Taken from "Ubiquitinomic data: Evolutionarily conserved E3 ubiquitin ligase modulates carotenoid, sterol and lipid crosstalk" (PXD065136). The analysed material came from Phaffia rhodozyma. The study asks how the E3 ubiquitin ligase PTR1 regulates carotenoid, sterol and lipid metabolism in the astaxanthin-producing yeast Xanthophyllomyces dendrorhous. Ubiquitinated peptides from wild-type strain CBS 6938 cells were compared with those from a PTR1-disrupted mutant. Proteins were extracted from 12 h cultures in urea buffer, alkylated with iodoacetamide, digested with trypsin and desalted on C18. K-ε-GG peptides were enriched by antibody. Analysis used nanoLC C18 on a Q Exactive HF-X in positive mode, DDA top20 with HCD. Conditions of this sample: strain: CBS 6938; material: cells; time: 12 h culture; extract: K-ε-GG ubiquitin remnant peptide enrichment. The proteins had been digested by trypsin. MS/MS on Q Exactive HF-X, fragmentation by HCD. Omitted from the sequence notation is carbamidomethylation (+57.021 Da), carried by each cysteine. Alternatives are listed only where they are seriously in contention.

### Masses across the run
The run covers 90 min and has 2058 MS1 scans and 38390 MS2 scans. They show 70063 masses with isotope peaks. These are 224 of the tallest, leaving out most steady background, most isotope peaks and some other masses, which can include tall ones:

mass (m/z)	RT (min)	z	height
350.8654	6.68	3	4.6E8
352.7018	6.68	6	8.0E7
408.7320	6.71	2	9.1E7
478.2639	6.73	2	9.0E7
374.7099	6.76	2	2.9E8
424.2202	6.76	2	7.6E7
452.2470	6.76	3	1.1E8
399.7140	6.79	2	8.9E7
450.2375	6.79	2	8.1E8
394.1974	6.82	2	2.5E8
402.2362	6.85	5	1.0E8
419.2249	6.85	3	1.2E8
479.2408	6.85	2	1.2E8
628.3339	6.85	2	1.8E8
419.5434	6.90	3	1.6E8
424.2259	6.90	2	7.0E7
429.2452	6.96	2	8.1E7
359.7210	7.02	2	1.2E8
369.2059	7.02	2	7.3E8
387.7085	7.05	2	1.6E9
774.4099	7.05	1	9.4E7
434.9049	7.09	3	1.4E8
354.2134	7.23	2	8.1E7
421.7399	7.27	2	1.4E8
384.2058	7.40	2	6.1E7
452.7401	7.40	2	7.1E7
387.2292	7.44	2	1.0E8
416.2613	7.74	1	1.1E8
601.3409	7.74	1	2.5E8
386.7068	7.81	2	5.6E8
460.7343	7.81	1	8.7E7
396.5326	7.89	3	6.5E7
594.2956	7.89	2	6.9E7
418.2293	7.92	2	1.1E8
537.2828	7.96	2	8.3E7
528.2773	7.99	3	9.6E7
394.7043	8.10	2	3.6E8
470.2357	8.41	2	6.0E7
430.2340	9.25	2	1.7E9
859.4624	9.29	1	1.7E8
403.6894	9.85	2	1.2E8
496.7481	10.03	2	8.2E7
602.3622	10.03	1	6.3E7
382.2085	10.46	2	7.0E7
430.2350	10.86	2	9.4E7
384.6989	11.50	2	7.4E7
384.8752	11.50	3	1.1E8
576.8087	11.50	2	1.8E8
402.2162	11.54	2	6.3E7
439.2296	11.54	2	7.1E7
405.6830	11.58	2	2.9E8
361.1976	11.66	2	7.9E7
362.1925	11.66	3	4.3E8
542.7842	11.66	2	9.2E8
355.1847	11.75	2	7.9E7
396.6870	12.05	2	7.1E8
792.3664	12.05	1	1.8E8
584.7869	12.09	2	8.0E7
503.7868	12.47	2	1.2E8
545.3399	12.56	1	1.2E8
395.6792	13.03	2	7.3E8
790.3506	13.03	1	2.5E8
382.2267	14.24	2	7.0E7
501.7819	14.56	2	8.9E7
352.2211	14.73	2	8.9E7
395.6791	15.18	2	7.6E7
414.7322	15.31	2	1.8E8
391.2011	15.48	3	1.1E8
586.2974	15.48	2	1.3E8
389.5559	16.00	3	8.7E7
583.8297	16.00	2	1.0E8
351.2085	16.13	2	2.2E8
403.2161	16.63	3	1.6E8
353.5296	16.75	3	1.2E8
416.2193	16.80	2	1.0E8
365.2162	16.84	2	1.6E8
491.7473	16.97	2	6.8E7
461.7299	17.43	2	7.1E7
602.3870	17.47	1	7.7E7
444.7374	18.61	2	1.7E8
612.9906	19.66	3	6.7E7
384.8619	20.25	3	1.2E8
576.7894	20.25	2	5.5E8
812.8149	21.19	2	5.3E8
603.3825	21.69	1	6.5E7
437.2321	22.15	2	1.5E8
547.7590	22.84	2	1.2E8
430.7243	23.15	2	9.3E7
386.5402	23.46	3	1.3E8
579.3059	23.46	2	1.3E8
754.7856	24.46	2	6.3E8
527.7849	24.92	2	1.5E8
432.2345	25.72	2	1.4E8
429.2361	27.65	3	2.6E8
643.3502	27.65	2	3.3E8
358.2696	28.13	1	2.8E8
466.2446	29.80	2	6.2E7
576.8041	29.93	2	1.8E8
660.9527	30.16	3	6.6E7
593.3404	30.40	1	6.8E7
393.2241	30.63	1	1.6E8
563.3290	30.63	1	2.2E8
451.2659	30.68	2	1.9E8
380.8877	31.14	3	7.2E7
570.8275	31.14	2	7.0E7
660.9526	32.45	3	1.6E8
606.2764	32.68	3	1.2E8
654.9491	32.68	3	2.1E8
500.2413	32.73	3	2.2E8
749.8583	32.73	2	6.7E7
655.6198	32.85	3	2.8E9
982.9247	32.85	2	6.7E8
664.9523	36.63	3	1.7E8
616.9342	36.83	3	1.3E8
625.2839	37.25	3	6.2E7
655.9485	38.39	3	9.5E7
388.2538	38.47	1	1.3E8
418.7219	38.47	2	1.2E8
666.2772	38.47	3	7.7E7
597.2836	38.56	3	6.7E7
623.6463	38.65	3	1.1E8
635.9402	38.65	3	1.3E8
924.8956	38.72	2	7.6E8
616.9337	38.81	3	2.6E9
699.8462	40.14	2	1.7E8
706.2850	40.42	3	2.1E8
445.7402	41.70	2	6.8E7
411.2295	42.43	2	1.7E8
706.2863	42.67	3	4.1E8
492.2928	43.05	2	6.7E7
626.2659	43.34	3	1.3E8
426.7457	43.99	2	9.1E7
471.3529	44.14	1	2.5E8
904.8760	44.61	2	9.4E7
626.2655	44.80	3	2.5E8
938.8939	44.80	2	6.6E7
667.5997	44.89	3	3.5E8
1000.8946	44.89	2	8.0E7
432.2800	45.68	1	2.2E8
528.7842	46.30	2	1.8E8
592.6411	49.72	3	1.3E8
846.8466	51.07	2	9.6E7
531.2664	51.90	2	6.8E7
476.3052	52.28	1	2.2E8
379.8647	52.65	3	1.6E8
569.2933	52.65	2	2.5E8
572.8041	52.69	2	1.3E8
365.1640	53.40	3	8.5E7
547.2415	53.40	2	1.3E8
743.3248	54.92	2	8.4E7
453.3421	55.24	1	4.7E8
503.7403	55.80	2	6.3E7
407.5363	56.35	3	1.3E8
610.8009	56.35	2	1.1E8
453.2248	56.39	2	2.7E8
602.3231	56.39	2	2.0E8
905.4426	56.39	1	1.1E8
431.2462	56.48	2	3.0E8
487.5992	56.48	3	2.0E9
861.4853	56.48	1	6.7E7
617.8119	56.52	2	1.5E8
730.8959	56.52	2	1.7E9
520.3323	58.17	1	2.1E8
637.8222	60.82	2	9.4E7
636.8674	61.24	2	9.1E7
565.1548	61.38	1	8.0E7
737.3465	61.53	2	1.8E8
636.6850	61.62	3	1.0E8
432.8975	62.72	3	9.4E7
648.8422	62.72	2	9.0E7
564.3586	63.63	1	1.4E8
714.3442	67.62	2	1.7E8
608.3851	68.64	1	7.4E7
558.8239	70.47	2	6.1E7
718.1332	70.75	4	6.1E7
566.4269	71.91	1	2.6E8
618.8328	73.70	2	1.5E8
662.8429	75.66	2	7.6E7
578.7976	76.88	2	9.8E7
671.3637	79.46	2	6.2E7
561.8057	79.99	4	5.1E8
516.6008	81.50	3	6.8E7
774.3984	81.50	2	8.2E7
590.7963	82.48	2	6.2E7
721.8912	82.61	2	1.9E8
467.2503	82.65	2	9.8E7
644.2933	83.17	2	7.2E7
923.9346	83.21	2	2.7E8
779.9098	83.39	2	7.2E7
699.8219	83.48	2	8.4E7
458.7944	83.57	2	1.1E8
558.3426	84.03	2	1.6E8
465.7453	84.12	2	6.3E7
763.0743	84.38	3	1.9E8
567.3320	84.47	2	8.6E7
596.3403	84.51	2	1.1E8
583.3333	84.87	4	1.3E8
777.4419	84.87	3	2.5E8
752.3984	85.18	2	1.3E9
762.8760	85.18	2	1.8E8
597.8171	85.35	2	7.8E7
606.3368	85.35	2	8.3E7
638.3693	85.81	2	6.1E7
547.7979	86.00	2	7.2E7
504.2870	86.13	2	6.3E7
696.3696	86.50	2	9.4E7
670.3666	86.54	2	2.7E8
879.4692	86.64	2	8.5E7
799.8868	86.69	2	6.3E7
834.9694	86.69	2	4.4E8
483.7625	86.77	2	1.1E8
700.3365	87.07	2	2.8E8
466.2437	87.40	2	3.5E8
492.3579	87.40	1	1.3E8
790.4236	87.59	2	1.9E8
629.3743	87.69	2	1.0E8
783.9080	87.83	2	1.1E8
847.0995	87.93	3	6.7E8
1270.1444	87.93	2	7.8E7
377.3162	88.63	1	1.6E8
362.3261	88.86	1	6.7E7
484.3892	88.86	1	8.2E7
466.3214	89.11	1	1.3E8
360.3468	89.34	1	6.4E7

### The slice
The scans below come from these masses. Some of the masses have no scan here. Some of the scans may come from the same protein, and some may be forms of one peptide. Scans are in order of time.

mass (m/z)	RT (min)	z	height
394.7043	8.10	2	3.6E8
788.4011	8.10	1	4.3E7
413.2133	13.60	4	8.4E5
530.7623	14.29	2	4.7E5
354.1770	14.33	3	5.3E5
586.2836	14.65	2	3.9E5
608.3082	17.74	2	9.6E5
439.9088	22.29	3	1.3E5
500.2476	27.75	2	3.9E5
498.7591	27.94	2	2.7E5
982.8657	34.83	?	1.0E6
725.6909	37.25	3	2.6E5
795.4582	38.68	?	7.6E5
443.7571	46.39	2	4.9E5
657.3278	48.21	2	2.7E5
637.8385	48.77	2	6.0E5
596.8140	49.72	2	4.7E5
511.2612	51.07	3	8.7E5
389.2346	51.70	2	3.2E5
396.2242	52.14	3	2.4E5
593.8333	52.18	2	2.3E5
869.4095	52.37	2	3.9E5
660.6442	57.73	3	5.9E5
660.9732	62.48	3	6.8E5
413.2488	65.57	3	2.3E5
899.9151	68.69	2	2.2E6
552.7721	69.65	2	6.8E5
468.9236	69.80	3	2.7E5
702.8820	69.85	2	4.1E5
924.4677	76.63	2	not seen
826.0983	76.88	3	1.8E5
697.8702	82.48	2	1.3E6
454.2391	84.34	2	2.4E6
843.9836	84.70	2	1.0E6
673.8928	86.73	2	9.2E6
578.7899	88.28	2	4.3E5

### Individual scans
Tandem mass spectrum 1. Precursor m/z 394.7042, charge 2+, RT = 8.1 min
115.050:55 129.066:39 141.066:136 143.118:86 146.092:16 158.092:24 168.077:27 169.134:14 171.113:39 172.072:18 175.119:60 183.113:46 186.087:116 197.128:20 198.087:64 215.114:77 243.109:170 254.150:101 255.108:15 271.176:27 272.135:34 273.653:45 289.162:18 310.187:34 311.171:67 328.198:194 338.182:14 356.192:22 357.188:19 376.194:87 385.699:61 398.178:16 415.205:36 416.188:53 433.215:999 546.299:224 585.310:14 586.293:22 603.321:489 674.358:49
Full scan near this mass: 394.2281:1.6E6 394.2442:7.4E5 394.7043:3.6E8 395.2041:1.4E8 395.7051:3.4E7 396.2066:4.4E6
Ions assigned: 175.119 (y1+), 289.162 (y2+), 376.194 (y3+), 433.215 (y4+), 546.299 (y5+), 273.653 (y5++), 603.321 (y6+), 674.358 (y7+), 115.050 (b2+), 186.087 (b3+), 243.109 (b4+), 356.192 (b5+), 272.135 (y2-NH3+), 415.205 (y4-H2O+), 416.188 (y4-NH3+), 585.310 (y6-H2O+), 586.293 (y6-NH3+), 357.188 (y8-H2O++), 168.077 (b3-H2O+), 338.182 (b5-H2O+), 158.092 (a3+), 215.114 (a4+), 328.198 (a5+), 385.699 (precursor-H2O++), 129.066 (GA internal), 143.118 (GL-CO internal), 171.113 (GL internal)
Leading candidate: GGAGLGSNR (confident)
From: Tuftelin-interacting protein TIP39, contains G-patch domain (A0A0F7SWP4, Phaffia rhodozyma)

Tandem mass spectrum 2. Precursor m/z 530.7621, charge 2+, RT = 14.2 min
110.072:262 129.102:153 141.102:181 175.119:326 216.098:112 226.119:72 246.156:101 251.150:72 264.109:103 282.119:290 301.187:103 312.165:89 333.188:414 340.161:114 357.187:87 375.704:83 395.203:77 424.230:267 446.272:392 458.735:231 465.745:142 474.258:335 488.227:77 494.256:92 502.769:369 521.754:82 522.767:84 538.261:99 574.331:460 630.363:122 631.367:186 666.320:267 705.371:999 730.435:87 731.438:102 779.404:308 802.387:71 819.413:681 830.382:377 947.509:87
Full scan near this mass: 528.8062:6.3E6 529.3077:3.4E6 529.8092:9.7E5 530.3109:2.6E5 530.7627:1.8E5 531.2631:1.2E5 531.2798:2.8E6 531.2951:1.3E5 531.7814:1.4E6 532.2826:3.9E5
Ions assigned: 175.119 (y1+), 538.261 (y4+), 666.320 (y5+), 779.404 (y6+), 458.735 (y7++), 282.119 (b3+), 395.203 (b4+), 264.109 (b3-H2O+), 521.754 (precursor-H2O++), 110.072 (immonium H)
Leading candidate: SGHLQEAYR (confident)
From: Nuclear pore protein (A0A0F7SFQ0, Phaffia rhodozyma)

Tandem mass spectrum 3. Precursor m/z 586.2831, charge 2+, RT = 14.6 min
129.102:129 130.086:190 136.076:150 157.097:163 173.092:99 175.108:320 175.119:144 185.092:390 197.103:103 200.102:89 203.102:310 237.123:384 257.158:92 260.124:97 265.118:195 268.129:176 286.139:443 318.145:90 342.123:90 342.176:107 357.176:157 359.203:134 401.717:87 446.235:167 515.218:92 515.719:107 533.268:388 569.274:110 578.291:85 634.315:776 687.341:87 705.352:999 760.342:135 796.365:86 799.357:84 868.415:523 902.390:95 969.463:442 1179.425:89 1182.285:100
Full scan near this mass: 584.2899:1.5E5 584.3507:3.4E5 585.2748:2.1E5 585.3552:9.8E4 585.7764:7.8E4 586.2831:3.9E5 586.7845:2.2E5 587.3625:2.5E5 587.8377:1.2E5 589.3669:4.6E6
Ions assigned: 175.119 (y1+), 359.203 (y3+), 446.235 (y4+), 533.268 (y5+), 634.315 (y6+), 705.352 (y7+), 868.415 (y8+), 969.463 (y9+), 203.102 (b2+), 342.176 (y3-NH3+), 687.341 (y7-H2O+), 185.092 (b2-H2O+), 286.139 (b3-H2O+), 175.108 (a2+), 173.092 (AT internal), 237.123 (TY-CO internal), 260.124 (ATS internal), 265.118 (TY internal), 136.076 (immonium Y)
Leading candidate: TTTYATSSPSR (confident)
From: Afadin/alpha-actinin-binding (A0A0F7SEI9, Phaffia rhodozyma)

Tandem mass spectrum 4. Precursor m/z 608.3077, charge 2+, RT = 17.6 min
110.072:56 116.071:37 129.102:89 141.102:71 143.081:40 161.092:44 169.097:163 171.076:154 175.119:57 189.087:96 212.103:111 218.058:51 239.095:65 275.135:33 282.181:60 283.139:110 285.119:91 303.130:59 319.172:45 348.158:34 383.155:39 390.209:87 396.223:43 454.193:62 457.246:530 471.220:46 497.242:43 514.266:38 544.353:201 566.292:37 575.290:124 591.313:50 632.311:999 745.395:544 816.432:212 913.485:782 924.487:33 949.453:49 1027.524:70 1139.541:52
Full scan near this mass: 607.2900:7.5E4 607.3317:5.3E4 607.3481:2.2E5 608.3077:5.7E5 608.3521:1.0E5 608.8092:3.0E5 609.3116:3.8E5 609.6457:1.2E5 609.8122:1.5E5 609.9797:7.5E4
Ions assigned: 175.119 (y1+), 319.172 (y3+), 390.209 (y4+), 575.290 (y6+), 632.311 (y7+), 745.395 (y8+), 816.432 (y9+), 913.485 (y10+), 457.246 (y10++), 1027.524 (y11+), 514.266 (y11++), 189.087 (b2+), 303.130 (b3+), 471.220 (b5+), 171.076 (b2-H2O+), 285.119 (b3-H2O+), 383.155 (b4-NH3+), 454.193 (b5-NH3+), 566.292 (b6-H2O+), 161.092 (a2+), 275.135 (a3+), 141.102 (PA-CO internal), 169.097 (PA internal), 212.103 (NP internal), 282.181 (PAL internal), 283.139 (NPA internal), 396.223 (NPAL internal)
Leading candidate: STNPALGGQAGSR (confident)
From: Nuclear pore protein (A0A0F7SFQ0, Phaffia rhodozyma)

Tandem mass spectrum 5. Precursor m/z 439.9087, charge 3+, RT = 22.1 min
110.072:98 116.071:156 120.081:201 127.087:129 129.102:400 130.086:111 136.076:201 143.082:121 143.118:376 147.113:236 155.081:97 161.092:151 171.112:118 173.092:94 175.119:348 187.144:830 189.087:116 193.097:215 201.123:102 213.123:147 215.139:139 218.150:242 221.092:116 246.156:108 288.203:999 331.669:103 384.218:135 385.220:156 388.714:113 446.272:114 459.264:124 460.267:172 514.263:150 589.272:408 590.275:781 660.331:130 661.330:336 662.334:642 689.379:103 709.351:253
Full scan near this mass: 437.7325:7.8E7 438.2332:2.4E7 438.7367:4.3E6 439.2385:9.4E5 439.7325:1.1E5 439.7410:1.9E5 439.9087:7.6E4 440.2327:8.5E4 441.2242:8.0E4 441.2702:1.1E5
Ions assigned: 175.119 (y1+), 446.272 (y4+), 388.714 (y8++), 201.123 (a2+)
Leading candidate: VEK[+114.0429]ATASAALSR (unlikely)
From: Nuclear pore protein (A0A0F7SFQ0, Phaffia rhodozyma), if the peptide is right

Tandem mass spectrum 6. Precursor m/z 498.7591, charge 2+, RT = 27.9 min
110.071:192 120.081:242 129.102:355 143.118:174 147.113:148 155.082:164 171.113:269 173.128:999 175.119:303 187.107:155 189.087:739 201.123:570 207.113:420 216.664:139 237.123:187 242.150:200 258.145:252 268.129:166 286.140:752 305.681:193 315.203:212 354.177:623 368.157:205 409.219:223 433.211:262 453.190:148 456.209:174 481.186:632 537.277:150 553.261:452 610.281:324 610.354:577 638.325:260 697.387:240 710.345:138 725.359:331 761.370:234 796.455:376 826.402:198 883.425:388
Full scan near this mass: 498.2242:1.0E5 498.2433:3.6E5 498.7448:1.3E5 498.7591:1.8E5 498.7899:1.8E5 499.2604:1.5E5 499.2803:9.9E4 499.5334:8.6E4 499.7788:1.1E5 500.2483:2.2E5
Ions assigned: 175.119 (y1+), 409.219 (y3+), 537.277 (y4+), 638.325 (y5+), 725.359 (y6+), 826.402 (y7+), 883.425 (y8+), 171.113 (b2+), 354.177 (y6-H2O++), 433.211 (y8-H2O++), 143.118 (a2+), 120.081 (immonium F)
Leading candidate: LGTSTQSFR (confident)
From: diphthine methyl ester synthase (A0A0F7SV68, Phaffia rhodozyma)

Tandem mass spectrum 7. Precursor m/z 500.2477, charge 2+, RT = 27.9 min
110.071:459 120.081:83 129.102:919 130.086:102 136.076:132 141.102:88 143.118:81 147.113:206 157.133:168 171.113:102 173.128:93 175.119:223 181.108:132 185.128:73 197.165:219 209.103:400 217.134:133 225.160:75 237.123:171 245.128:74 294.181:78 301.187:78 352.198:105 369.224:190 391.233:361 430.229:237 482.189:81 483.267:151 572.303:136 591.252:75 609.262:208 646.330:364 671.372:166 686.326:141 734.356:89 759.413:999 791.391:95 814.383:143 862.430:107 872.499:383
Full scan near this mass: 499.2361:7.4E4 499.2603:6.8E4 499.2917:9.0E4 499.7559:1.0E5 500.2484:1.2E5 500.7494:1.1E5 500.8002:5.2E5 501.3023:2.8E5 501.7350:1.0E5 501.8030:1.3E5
Ions assigned: 147.113 (y1+), 294.181 (y2+), 391.233 (y3+), 791.391 (y7+), 862.430 (y8+), 209.103 (b2+), 609.262 (b6+), 129.102 (y1-H2O+), 130.086 (y1-NH3+), 591.252 (b6-H2O+), 181.108 (a2+), 110.071 (immonium H), 120.081 (immonium F)
Leading candidate: HASPTDPFK (confident)
From: Nuclear pore protein (A0A0F7SFQ0, Phaffia rhodozyma)
Likely co-fragmented peptide: KILYNPPR (2+, m/z 500.80): 175.119 (y1+), 369.224 (y3+), 483.267 (y4+), 646.330 (y5+), 759.413 (y6+), 872.499 (y7+)

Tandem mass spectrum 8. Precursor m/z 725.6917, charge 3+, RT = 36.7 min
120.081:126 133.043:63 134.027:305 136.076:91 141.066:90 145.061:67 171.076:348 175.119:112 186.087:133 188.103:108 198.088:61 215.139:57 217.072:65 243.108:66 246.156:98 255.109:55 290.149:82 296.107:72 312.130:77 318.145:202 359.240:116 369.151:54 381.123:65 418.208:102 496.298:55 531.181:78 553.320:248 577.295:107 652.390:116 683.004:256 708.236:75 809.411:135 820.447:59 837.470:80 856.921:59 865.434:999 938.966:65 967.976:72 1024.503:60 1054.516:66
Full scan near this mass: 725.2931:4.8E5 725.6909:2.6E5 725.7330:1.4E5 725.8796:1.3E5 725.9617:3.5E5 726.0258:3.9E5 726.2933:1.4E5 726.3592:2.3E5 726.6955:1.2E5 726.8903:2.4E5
Ions assigned: no assignments
Leading candidate: not identified

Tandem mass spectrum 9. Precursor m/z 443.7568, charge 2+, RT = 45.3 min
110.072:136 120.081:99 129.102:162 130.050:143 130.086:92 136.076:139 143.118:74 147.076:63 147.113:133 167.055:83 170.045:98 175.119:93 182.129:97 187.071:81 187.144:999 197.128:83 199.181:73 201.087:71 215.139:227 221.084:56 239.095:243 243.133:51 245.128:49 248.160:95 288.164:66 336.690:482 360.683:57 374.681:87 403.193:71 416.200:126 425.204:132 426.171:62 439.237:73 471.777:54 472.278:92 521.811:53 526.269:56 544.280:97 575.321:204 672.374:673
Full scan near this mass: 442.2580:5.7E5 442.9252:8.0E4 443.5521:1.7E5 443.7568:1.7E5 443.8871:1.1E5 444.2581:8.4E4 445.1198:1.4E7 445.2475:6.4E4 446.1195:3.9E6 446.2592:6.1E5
Ions assigned: 147.113 (y1+), 575.321 (y5+), 288.164 (y5++), 672.374 (y6+), 336.690 (y6++), 215.139 (b2+), 129.102 (y1-H2O+), 130.086 (y1-NH3+), 197.128 (b2-H2O+), 187.144 (a2+), 439.237 (LPPM internal), 526.269 (PPMIS internal)
Leading candidate: TLPPMISK (probable)
From: DNA-directed RNA polymerase (A0A0F7SN67, Phaffia rhodozyma)

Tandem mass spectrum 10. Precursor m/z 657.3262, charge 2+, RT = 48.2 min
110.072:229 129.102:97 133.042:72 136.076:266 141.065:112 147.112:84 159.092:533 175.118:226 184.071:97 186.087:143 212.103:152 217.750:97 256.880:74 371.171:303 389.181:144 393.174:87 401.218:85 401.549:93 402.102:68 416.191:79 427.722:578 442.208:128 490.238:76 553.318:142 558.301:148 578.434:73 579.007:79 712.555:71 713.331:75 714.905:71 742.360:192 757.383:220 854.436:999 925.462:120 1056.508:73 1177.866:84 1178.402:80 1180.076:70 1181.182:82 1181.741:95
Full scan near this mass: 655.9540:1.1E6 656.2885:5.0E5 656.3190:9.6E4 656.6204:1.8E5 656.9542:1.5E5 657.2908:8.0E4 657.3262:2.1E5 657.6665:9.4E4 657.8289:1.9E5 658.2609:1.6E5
Ions assigned: 147.112 (y1+), 757.383 (y9+), 854.436 (y10+), 427.722 (y10++), 389.181 (b3+), 129.102 (y1-H2O+), 371.171 (b3-H2O+), 442.208 (b4-H2O+), 212.103 (PGG internal), 159.092 (immonium W)
Leading candidate: TTWAPPGGEGVGGK (probable)
From: JmjC domain-containing histone demethylation protein 1 (A0A0F7SRF5, Phaffia rhodozyma)

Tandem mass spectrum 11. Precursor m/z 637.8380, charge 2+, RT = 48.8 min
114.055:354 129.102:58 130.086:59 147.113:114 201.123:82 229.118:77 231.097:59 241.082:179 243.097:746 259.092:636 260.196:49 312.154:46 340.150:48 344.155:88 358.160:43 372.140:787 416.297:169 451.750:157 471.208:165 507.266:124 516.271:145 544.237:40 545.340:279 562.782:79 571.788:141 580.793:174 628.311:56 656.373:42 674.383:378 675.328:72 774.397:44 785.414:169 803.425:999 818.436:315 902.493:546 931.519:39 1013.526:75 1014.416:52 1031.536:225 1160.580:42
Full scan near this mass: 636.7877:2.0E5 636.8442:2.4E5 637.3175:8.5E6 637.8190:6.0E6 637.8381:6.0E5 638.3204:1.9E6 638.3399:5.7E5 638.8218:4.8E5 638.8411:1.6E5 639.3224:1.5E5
Ions assigned: 818.436 (y8+), 931.519 (y9+), 344.155 (b3+)
Leading candidate: TNQLPSLSASTR (possible) / IDQQSAEELLK isolated at M+1 (unlikely)
More than one peptide fits the precursor and some of the fragments.
From: non-specific serine/threonine protein kinase (A0A0F7SYL2, Phaffia rhodozyma), if the peptide is right

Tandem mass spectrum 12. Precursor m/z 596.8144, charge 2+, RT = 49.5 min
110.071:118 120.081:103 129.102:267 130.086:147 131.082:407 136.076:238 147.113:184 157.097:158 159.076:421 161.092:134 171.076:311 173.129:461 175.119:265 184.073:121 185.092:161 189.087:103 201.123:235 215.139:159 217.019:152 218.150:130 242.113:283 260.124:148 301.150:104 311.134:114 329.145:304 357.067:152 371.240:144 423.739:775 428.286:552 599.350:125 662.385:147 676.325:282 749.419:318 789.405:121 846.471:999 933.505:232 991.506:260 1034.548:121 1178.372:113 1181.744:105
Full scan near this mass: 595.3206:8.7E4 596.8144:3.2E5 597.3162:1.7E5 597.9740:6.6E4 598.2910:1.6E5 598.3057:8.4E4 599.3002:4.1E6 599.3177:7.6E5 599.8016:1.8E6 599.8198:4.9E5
Ions assigned: 147.113 (y1+), 218.150 (y2+), 428.286 (y4+), 662.385 (y6+), 749.419 (y7+), 846.471 (y8+), 423.739 (y8++), 933.505 (y9+), 1034.548 (y10+), 159.076 (b2+), 260.124 (b3+), 129.102 (y1-H2O+), 130.086 (y1-NH3+), 201.123 (y2-NH3+), 242.113 (b3-H2O+), 329.145 (b4-H2O+), 131.082 (a2+), 157.097 (SP-CO internal), 161.092 (TS-CO internal), 171.076 (TS-H2O internal), 185.092 (SP internal), 189.087 (TS internal), 120.081 (immonium F)
Leading candidate: SATSPSSFPLAK (confident)
From: Nuclear pore protein (A0A0F7SFQ0, Phaffia rhodozyma)

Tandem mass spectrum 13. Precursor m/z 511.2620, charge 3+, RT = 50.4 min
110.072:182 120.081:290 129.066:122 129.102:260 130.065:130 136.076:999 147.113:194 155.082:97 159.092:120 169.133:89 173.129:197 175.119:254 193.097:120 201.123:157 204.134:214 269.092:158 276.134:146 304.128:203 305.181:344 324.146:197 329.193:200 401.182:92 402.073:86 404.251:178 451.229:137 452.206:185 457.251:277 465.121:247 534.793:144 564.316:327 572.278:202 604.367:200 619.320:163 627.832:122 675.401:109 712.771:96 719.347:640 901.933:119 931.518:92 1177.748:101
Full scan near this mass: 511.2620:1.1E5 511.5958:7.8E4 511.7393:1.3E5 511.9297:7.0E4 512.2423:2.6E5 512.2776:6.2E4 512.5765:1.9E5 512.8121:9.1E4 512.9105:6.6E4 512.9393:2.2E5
Ions assigned: 147.113 (y1+), 204.134 (y2+), 305.181 (y3+), 404.251 (y4+), 604.367 (y6+), 675.401 (y7+), 931.518 (y9+), 534.793 (y10++), 627.832 (y11++), 129.102 (y1-H2O+), 619.320 (y11-NH3++), 173.129 (SL-CO internal), 201.123 (SL internal), 324.146 (WH internal), 452.206 (WHQ internal), 110.072 (immonium H), 136.076 (immonium Y), 159.092 (immonium W)
Leading candidate: GGYWHQQASLVTGK (confident)
From: DNA-directed RNA polymerase (A0A0F7SN67, Phaffia rhodozyma)

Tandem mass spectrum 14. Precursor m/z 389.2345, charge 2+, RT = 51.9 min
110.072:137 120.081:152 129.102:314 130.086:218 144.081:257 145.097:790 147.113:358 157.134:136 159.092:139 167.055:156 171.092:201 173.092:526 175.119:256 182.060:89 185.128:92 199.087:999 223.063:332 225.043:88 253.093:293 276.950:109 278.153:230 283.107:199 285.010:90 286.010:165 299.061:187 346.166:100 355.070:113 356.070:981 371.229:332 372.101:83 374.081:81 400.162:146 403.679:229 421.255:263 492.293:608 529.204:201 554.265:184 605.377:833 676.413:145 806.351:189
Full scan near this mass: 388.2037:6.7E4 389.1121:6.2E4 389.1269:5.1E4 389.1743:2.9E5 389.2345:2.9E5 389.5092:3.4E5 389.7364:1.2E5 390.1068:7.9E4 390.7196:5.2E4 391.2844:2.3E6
Ions assigned: 175.119 (y1+), 421.255 (y3+), 492.293 (y4+), 605.377 (y5+), 676.413 (y6+), 173.092 (b2+), 145.097 (a2+), 120.081 (immonium F)
Leading candidate: TALAFVR (confident)
From: Afadin/alpha-actinin-binding (A0A0F7SEI9, Phaffia rhodozyma)

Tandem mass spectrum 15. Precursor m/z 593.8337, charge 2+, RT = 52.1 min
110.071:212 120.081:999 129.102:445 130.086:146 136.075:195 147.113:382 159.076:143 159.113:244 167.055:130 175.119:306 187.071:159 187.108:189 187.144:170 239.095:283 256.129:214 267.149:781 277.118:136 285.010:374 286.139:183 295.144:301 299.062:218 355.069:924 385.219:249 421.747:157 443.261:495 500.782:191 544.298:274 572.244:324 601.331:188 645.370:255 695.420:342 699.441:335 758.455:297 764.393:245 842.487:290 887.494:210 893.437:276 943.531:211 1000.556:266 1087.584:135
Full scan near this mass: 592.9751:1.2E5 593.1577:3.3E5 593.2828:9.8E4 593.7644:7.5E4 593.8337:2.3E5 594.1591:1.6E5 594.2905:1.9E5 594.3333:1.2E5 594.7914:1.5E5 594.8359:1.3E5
Ions assigned: 147.113 (y1+), 695.420 (y6+), 842.487 (y7+), 421.747 (y7++), 1000.556 (y9+), 500.782 (y9++), 1087.584 (y10+), 544.298 (y10++), 187.108 (b2+), 129.102 (y1-H2O+), 130.086 (y1-NH3+), 256.129 (b3-H2O+), 159.113 (a2+), 110.071 (immonium H), 120.081 (immonium F)
Leading candidate: VSSAFGHIQIK (confident)
From: DNA-directed RNA polymerase (A0A0F7SN67, Phaffia rhodozyma)
Likely co-fragmented peptide: FFEYGTPAQK (2+, m/z 594.29): 295.144 (b2+), 443.261 (y4+), 601.331 (y6+), 764.393 (y7+), 893.437 (y8+)

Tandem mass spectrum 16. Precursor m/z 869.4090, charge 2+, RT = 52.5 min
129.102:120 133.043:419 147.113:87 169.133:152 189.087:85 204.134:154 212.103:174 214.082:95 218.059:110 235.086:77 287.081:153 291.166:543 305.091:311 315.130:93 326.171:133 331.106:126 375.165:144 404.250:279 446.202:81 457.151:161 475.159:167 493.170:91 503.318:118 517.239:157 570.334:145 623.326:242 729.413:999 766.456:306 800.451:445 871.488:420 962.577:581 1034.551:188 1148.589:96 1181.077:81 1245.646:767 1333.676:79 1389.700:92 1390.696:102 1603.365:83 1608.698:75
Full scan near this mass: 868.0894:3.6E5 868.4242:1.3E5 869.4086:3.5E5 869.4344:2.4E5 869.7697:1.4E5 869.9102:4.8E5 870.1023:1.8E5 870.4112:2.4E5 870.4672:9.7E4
Ions assigned: 147.113 (y1+), 204.134 (y2+), 291.166 (y3+), 404.250 (y4+), 503.318 (y5+), 729.413 (y7+), 800.451 (y8+), 871.488 (y9+), 1034.551 (y10+), 1148.589 (y11+), 1245.646 (y12+), 623.326 (y12++), 1389.700 (y14+), 189.087 (b2+), 493.170 (b5+), 129.102 (y1-H2O+), 331.106 (b3-H2O+), 475.159 (b5-H2O+), 212.103 (PN internal), 218.059 (CG internal), 287.081 (SCG-H2O internal), 305.091 (SCG internal), 326.171 (PEV internal), 375.165 (PNY internal), 446.202 (PNYA internal), 517.239 (PNYAA internal), 133.043 (immonium C(cam)), 1390.696 (y14+ M+1)
Leading candidate: TSCGSPNYAAPEVISGK (confident)
From: non-specific serine/threonine protein kinase (A0A0F7SYL2, Phaffia rhodozyma)

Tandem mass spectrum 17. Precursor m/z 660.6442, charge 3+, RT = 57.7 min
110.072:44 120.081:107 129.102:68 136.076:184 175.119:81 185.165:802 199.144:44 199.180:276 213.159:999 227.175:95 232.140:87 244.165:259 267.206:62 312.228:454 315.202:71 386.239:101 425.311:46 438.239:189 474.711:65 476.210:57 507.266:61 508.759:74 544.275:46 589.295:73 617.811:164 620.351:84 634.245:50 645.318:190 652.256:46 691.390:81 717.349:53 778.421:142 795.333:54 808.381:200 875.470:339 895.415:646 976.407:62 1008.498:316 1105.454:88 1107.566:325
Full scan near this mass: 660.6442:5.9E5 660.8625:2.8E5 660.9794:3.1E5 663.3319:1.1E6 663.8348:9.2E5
Ions assigned: 175.119 (y1+), 507.266 (y4+), 620.351 (y5+), 691.390 (y6+), 778.421 (y7+), 875.470 (y8+), 438.239 (y8++), 976.407 (b9+), 1105.454 (b10+), 795.333 (b8-H2O+), 110.072 (immonium H), 120.081 (immonium F), 136.076 (immonium Y)
Leading candidate: TQNGHSSTYEPSALNFAR (probable)
From: Nuclear pore protein (A0A0F7SFQ0, Phaffia rhodozyma)

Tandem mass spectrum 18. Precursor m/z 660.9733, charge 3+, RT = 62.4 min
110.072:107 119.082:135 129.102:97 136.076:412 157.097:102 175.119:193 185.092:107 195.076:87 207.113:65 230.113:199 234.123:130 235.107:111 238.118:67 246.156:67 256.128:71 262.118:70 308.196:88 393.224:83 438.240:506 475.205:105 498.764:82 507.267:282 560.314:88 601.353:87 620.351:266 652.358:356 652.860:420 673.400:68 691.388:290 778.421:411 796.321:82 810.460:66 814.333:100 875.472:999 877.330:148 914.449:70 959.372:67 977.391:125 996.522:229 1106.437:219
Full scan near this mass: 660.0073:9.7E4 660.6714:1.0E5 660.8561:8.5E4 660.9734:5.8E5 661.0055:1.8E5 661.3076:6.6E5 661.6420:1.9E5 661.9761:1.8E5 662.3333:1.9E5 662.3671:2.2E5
Relative to scan 17, the neutral mass is about 0.99 Da heavier. Shared peaks include that scan's y1+, y4+, y5+, y6+, y7+, y8+ and y8++. Shifted by that mass: that scan's b9+ to 977.391, b10+ to 1106.437.
Ions assigned: 175.119 (y1+), 246.156 (y2+), 393.224 (y3+), 507.267 (y4+), 620.351 (y5+), 691.388 (y6+), 778.421 (y7+), 875.472 (y8+), 438.240 (y8++), 230.113 (b2+), 814.333 (b8+), 977.391 (b9+), 1106.437 (b10+), 796.321 (b8-H2O+), 157.097 (PS-CO internal), 185.092 (PS internal), 234.123 (NF-CO internal), 238.118 (PSA-H2O internal), 256.128 (PSA internal), 262.118 (NF internal), 110.072 (immonium H), 136.076 (immonium Y)
Leading candidate: TQN[+0.9840]GHSSTYEPSALNFAR (probable)
From: Nuclear pore protein (A0A0F7SFQ0, Phaffia rhodozyma)

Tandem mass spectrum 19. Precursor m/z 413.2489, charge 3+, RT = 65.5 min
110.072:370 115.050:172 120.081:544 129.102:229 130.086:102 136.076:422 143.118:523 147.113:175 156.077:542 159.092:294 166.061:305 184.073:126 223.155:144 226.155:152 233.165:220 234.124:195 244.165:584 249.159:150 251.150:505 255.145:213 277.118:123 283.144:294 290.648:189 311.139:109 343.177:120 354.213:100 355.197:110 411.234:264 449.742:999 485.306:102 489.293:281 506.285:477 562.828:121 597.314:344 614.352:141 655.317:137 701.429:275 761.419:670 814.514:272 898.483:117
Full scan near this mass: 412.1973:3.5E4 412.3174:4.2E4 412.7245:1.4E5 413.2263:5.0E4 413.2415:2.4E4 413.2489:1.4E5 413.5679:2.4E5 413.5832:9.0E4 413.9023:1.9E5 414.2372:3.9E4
Ions assigned: 147.113 (y1+), 701.429 (y6+), 814.514 (y7+), 489.293 (y8++), 562.828 (y9++), 129.102 (y1-H2O+), 130.086 (y1-NH3+), 233.165 (a2+), 120.081 (immonium F), 136.076 (immonium Y)
Leading candidate: IFYLIRPTSK (confident)
From: JmjC domain-containing histone demethylation protein 1 (A0A0F7SRF5, Phaffia rhodozyma)

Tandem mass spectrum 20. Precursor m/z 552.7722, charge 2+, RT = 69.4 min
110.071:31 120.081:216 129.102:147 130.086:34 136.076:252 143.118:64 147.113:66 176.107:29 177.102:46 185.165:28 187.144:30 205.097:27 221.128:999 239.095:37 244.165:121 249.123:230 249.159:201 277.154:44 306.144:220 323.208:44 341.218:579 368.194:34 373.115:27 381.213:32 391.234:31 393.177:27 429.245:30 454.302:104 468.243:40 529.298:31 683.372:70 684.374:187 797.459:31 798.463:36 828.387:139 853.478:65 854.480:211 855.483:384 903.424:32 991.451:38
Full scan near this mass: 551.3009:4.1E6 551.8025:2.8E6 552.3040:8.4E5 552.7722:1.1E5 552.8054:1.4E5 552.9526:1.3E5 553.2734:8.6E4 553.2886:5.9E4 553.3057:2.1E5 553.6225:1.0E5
Ions assigned: 147.113 (y1+), 381.213 (y3+), 468.243 (y4+), 828.387 (y7+), 991.451 (y8+), 277.154 (b2+), 129.102 (y1-H2O+), 130.086 (y1-NH3+), 249.159 (a2+), 120.081 (immonium F), 136.076 (immonium Y)
Leading candidate: LYSSWSFSK (confident)
From: Nuclear pore protein (A0A0F7SFQ0, Phaffia rhodozyma)
Likely co-fragmented peptide: TFGIGGDLPPK (2+, m/z 551.30): 244.165 (y2+), 249.123 (b2+), 306.144 (b3+), 341.218 (y3+), 454.302 (y4+), 683.372 (y7+), 853.478 (y9+)

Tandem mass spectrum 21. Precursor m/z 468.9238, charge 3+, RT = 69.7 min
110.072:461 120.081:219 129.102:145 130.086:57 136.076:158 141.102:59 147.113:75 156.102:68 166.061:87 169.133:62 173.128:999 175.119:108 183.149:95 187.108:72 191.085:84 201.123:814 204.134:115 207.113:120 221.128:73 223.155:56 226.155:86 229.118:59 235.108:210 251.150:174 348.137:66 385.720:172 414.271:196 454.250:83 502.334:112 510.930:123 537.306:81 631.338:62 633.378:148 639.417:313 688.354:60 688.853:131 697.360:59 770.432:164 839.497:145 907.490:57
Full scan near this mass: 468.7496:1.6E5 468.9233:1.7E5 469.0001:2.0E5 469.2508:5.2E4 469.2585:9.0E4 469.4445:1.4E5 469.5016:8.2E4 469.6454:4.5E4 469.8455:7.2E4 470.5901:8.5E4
Ions assigned: 147.113 (y1+), 204.134 (y2+), 414.271 (y4+), 639.417 (y6+), 839.497 (y8+), 537.306 (y10++), 201.123 (b2+), 129.102 (y1-H2O+), 130.086 (y1-NH3+), 187.108 (y2-NH3+), 173.128 (a2+), 207.113 (SF-CO internal), 226.155 (PK internal), 235.108 (SF internal), 120.081 (immonium F)
Leading candidate: SIMSFAEPKPLGK (confident)
From: DNA-directed RNA polymerase (A0A0F7SN67, Phaffia rhodozyma)
Likely co-fragmented peptide: DILHQCVVHHMTLLR (4+, m/z 468.75): 175.119 (y1+), 229.118 (b2+), 502.334 (y4+), 633.378 (y5+), 770.432 (y6+), 907.490 (y7+)

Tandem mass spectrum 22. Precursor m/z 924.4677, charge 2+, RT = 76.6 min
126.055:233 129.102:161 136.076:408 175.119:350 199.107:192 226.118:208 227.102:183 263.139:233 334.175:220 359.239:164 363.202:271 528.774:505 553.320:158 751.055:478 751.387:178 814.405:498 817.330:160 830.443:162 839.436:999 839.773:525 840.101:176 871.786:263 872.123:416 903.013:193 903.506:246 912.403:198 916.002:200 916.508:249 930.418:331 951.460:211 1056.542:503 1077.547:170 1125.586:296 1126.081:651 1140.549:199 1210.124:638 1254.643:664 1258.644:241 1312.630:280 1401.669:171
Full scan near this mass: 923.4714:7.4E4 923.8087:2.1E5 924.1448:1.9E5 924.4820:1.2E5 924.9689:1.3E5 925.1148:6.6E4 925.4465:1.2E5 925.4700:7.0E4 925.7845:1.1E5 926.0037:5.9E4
Ions assigned: 175.119 (y1+), 359.239 (y3+), 814.405 (y8+), 951.460 (y9+), 1401.669 (y13+), 263.139 (b2+), 334.175 (b3+), 136.076 (immonium Y)
Leading candidate: VYAISSYIHPAGDDAIR (probable)
From: DNA-directed RNA polymerase (A0A0F7SN67, Phaffia rhodozyma)

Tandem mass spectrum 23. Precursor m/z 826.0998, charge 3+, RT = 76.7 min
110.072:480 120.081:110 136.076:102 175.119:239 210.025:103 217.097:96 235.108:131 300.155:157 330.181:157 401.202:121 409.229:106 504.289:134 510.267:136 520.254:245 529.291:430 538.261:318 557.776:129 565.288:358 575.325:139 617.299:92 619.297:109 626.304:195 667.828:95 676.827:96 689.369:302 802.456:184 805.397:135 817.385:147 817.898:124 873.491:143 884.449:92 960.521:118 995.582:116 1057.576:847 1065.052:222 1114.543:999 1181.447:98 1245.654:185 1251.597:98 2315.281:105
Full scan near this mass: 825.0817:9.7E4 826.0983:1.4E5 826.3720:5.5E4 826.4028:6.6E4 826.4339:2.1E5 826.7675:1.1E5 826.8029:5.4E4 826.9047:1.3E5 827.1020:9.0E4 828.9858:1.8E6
Ions assigned: 175.119 (y1+), 504.289 (y3+), 575.325 (y4+), 689.369 (y5+), 802.456 (y6+), 873.491 (y7+), 960.521 (y8+), 1057.576 (y9+), 529.291 (y9++), 1245.654 (y11+), 1065.052 (y20++), 235.108 (b2+), 217.097 (b2-H2O+), 330.181 (b3-H2O+), 884.449 (b8-NH3+), 1114.543 (b11-H2O+), 120.081 (immonium F)
Leading candidate: FSLPITNQSSGVSTPSALNASK[+114.0429]R (confident)
From: Trafficking protein particle complex subunit (A0A0F7SM27, Phaffia rhodozyma)

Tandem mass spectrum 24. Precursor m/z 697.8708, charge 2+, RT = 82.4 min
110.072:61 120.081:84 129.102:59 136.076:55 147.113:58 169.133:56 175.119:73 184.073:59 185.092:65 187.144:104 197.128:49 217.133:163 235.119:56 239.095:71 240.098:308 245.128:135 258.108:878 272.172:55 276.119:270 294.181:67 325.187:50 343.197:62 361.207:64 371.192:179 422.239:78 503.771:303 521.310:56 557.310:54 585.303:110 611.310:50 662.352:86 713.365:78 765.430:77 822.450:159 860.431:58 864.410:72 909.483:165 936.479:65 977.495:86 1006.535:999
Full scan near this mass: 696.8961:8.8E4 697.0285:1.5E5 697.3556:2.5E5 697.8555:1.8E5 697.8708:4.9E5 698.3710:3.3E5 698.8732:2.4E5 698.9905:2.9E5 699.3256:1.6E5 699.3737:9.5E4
Ions assigned: 147.113 (y1+), 294.181 (y2+), 422.239 (y3+), 521.310 (y4+), 765.430 (y6+), 822.450 (y7+), 909.483 (y8+), 1006.535 (y9+), 503.771 (y9++), 276.119 (b3+), 129.102 (y1-H2O+), 258.108 (b3-H2O+), 371.192 (b4-H2O+), 185.092 (PS internal), 217.133 (PF-CO internal), 245.128 (PF internal), 585.303 (PSGPFV internal), 120.081 (immonium F)
Leading candidate: SSTLPSGPFVQFK (confident)
From: DNA-directed RNA polymerase (A0A0F7SN67, Phaffia rhodozyma)

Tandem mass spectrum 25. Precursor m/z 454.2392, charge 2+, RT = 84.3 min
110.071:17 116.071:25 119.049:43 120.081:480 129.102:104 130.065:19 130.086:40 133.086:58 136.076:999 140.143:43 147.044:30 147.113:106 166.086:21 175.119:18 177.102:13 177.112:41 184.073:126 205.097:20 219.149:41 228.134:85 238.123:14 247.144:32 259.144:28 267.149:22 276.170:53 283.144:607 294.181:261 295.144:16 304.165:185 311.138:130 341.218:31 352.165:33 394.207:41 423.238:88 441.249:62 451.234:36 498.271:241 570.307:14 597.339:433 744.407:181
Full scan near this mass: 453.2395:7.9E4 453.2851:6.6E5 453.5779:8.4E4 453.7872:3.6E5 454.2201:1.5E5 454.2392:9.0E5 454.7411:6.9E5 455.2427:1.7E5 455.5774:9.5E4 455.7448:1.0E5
Ions assigned: 147.113 (y1+), 294.181 (y2+), 441.249 (y3+), 498.271 (y4+), 597.339 (y5+), 744.407 (y6+), 311.138 (b2+), 129.102 (y1-H2O+), 130.086 (y1-NH3+), 276.170 (y2-H2O+), 423.238 (y3-H2O+), 283.144 (a2+), 177.102 (GF-CO internal), 205.097 (GF internal), 219.149 (FV-CO internal), 247.144 (FV internal), 267.149 (FF-CO internal), 295.144 (FF internal), 304.165 (FVG internal), 352.165 (GFF internal), 451.234 (FVGF internal), 120.081 (immonium F), 136.076 (immonium Y)
Leading candidate: YFVGFFK (confident)
From: Nuclear pore protein (A0A0F7SFQ0, Phaffia rhodozyma)

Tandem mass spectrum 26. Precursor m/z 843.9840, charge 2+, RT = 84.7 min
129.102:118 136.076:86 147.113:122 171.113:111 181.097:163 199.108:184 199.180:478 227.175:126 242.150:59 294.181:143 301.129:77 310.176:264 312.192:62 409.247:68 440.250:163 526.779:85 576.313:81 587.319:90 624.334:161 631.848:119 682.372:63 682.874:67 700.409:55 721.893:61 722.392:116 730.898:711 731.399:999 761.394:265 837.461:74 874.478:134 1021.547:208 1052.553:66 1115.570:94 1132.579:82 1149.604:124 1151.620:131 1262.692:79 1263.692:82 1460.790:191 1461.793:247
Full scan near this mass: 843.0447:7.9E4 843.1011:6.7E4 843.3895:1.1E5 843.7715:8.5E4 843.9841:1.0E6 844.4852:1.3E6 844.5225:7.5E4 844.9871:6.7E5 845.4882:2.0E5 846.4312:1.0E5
Ions assigned: 147.113 (y1+), 310.176 (y2+), 409.247 (y3+), 624.334 (y5+), 761.394 (y6+), 874.478 (y7+), 1021.547 (y8+), 1149.604 (y9+), 1262.692 (y10+), 631.848 (y10++), 682.372 (y11++), 1460.790 (y12+), 730.898 (y12++), 227.175 (b2+), 129.102 (y1-H2O+), 1132.579 (y9-NH3+), 721.893 (y12-H2O++), 722.392 (y12-NH3++), 199.180 (a2+), 171.113 (PT-CO internal), 181.097 (PT-H2O internal), 199.108 (PT internal), 242.150 (LQ internal), 294.181 (IPT-H2O internal), 312.192 (IPT internal), 440.250 (PTLQ internal), 587.319 (PTLQF internal), 136.076 (immonium Y), 682.874 (y11++ M+1), 731.399 (y12++ M+1), 1263.692 (y10+ M+1), 1461.793 (y12+ M+1)
Leading candidate: LIPTLQFIHSQVYK (confident)
From: Trafficking protein particle complex subunit (A0A0F7SM27, Phaffia rhodozyma)

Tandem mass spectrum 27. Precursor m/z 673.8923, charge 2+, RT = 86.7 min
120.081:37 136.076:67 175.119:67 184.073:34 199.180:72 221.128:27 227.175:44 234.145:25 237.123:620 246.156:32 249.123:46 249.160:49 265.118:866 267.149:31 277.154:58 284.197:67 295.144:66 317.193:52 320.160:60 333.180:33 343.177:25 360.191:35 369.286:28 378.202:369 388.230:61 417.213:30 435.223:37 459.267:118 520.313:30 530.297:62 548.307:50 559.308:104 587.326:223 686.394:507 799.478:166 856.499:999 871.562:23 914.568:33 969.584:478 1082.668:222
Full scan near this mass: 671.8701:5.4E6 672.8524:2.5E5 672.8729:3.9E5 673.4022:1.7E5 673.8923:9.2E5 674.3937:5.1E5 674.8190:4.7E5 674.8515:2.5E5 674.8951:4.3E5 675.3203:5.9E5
Ions assigned: 175.119 (y1+), 246.156 (y2+), 317.193 (y3+), 388.230 (y4+), 459.267 (y5+), 587.326 (y6+), 686.394 (y7+), 799.478 (y8+), 856.499 (y9+), 969.584 (y10+), 1082.668 (y11+), 265.118 (b2+), 378.202 (b3+), 548.307 (b5+), 360.191 (b3-H2O+), 530.297 (b5-H2O+), 237.123 (a2+), 520.313 (a5+), 199.180 (LL-CO internal), 227.175 (LL internal), 249.160 (YL-CO internal), 277.154 (YL internal), 284.197 (LLG internal), 136.076 (immonium Y)
Leading candidate: TYLLGIVQAAAAR (confident)
From: Nuclear pore protein (A0A0F7SFQ0, Phaffia rhodozyma)

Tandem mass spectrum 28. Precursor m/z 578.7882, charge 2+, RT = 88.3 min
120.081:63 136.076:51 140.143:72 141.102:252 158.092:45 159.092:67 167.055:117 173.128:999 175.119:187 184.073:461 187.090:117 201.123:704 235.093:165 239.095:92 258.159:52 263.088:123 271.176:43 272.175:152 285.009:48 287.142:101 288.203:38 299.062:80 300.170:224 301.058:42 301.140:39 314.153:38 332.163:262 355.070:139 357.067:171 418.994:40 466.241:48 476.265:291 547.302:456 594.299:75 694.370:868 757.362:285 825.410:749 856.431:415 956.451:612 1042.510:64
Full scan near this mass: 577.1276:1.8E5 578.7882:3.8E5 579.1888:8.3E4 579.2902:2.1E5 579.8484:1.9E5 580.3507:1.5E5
Ions assigned: 175.119 (y1+), 288.203 (y2+), 476.265 (y4+), 547.302 (y5+), 694.370 (y6+), 825.410 (y7+), 956.451 (y8+), 201.123 (b2+), 332.163 (b3+), 158.092 (y1-NH3+), 271.176 (y2-NH3+), 314.153 (b3-H2O+), 173.128 (a2+), 235.093 (MM-CO internal), 263.088 (MM internal), 120.081 (immonium F)
Leading candidate: SLMMFAGMLR (confident)
From: Nuclear pore protein (A0A0F7SFQ0, Phaffia rhodozyma)

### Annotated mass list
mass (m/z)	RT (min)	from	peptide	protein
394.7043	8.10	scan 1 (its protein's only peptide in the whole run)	GGAGLGSNR	Tuftelin-interacting protein TIP39, contains G-patch domain (A0A0F7SWP4) (rests on one peptide)
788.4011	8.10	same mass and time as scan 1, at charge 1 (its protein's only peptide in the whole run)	GGAGLGSNR	Tuftelin-interacting protein TIP39, contains G-patch domain (A0A0F7SWP4) (rests on one peptide)
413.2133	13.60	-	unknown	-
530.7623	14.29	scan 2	SGHLQEAYR	Nuclear pore protein (A0A0F7SFQ0)
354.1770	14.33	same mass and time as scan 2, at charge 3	SGHLQEAYR	Nuclear pore protein (A0A0F7SFQ0)
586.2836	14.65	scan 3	TTTYATSSPSR	Afadin/alpha-actinin-binding (A0A0F7SEI9)
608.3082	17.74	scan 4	STNPALGGQAGSR	Nuclear pore protein (A0A0F7SFQ0)
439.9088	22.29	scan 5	VEK[+114.0429]ATASAALSR (only a guess)	Nuclear pore protein (A0A0F7SFQ0), if the peptide is right
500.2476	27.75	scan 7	HASPTDPFK	Nuclear pore protein (A0A0F7SFQ0)
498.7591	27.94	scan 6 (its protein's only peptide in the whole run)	LGTSTQSFR	diphthine methyl ester synthase (A0A0F7SV68) (rests on one peptide)
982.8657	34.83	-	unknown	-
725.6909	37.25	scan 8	unknown	-
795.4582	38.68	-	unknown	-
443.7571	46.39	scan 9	TLPPMISK	DNA-directed RNA polymerase (A0A0F7SN67)
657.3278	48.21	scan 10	TTWAPPGGEGVGGK	JmjC domain-containing histone demethylation protein 1 (A0A0F7SRF5)
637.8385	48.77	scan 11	TNQLPSLSASTR (uncertain)	non-specific serine/threonine protein kinase (A0A0F7SYL2), if the peptide is right
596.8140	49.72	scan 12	SATSPSSFPLAK	Nuclear pore protein (A0A0F7SFQ0)
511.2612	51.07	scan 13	GGYWHQQASLVTGK	DNA-directed RNA polymerase (A0A0F7SN67)
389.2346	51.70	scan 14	TALAFVR	Afadin/alpha-actinin-binding (A0A0F7SEI9)
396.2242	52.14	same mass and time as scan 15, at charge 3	VSSAFGHIQIK	DNA-directed RNA polymerase (A0A0F7SN67)
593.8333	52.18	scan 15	VSSAFGHIQIK	DNA-directed RNA polymerase (A0A0F7SN67)
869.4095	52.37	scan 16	TSCGSPNYAAPEVISGK	non-specific serine/threonine protein kinase (A0A0F7SYL2)
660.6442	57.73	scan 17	TQNGHSSTYEPSALNFAR	Nuclear pore protein (A0A0F7SFQ0)
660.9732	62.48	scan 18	TQN[+0.9840]GHSSTYEPSALNFAR	Nuclear pore protein (A0A0F7SFQ0)
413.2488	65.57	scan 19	IFYLIRPTSK	JmjC domain-containing histone demethylation protein 1 (A0A0F7SRF5)
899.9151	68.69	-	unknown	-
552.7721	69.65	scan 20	LYSSWSFSK	Nuclear pore protein (A0A0F7SFQ0)
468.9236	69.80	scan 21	SIMSFAEPKPLGK	DNA-directed RNA polymerase (A0A0F7SN67)
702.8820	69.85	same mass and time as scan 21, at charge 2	SIMSFAEPKPLGK	DNA-directed RNA polymerase (A0A0F7SN67)
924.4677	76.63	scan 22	VYAISSYIHPAGDDAIR	DNA-directed RNA polymerase (A0A0F7SN67)
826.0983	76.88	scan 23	FSLPITNQSSGVSTPSALNASK[+114.0429]R	Trafficking protein particle complex subunit (A0A0F7SM27)
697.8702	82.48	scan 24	SSTLPSGPFVQFK	DNA-directed RNA polymerase (A0A0F7SN67)
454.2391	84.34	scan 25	YFVGFFK	Nuclear pore protein (A0A0F7SFQ0)
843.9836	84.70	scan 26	LIPTLQFIHSQVYK	Trafficking protein particle complex subunit (A0A0F7SM27)
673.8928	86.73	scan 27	TYLLGIVQAAAAR	Nuclear pore protein (A0A0F7SFQ0)
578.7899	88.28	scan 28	SLMMFAGMLR	Nuclear pore protein (A0A0F7SFQ0)

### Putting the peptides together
- Scans 2, 4, 7, 12, 17, 18, 20, 25, 27 and 28: 9 peptides of Nuclear pore protein (A0A0F7SFQ0, Phaffia rhodozyma). These scans cover residues 141-149, 250-261, 409-417, 432-438, 466-474, 607-624, 712-724, 767-779 and 918-927 of its 945 residues. Scan 5 may belong here too.
- Scans 3 and 14: 2 peptides of Afadin/alpha-actinin-binding (A0A0F7SEI9, Phaffia rhodozyma). These scans cover residues 163-169 and 481-491 of its 641 residues.
- Scans 9, 13, 15, 21, 22 and 24: 6 peptides of DNA-directed RNA polymerase (A0A0F7SN67, Phaffia rhodozyma). These scans cover residues 564-577, 622-629, 663-692, 979-989 and 1153-1165 of its 1190 residues.
- Scans 10 and 19: 2 peptides of JmjC domain-containing histone demethylation protein 1 (A0A0F7SRF5, Phaffia rhodozyma). These scans cover residues 463-472 and 829-842 of its 1380 residues.
- Scans 23 and 26: 2 peptides of Trafficking protein particle complex subunit (A0A0F7SM27, Phaffia rhodozyma). These scans cover residues 30-52 and 138-151 of its 251 residues.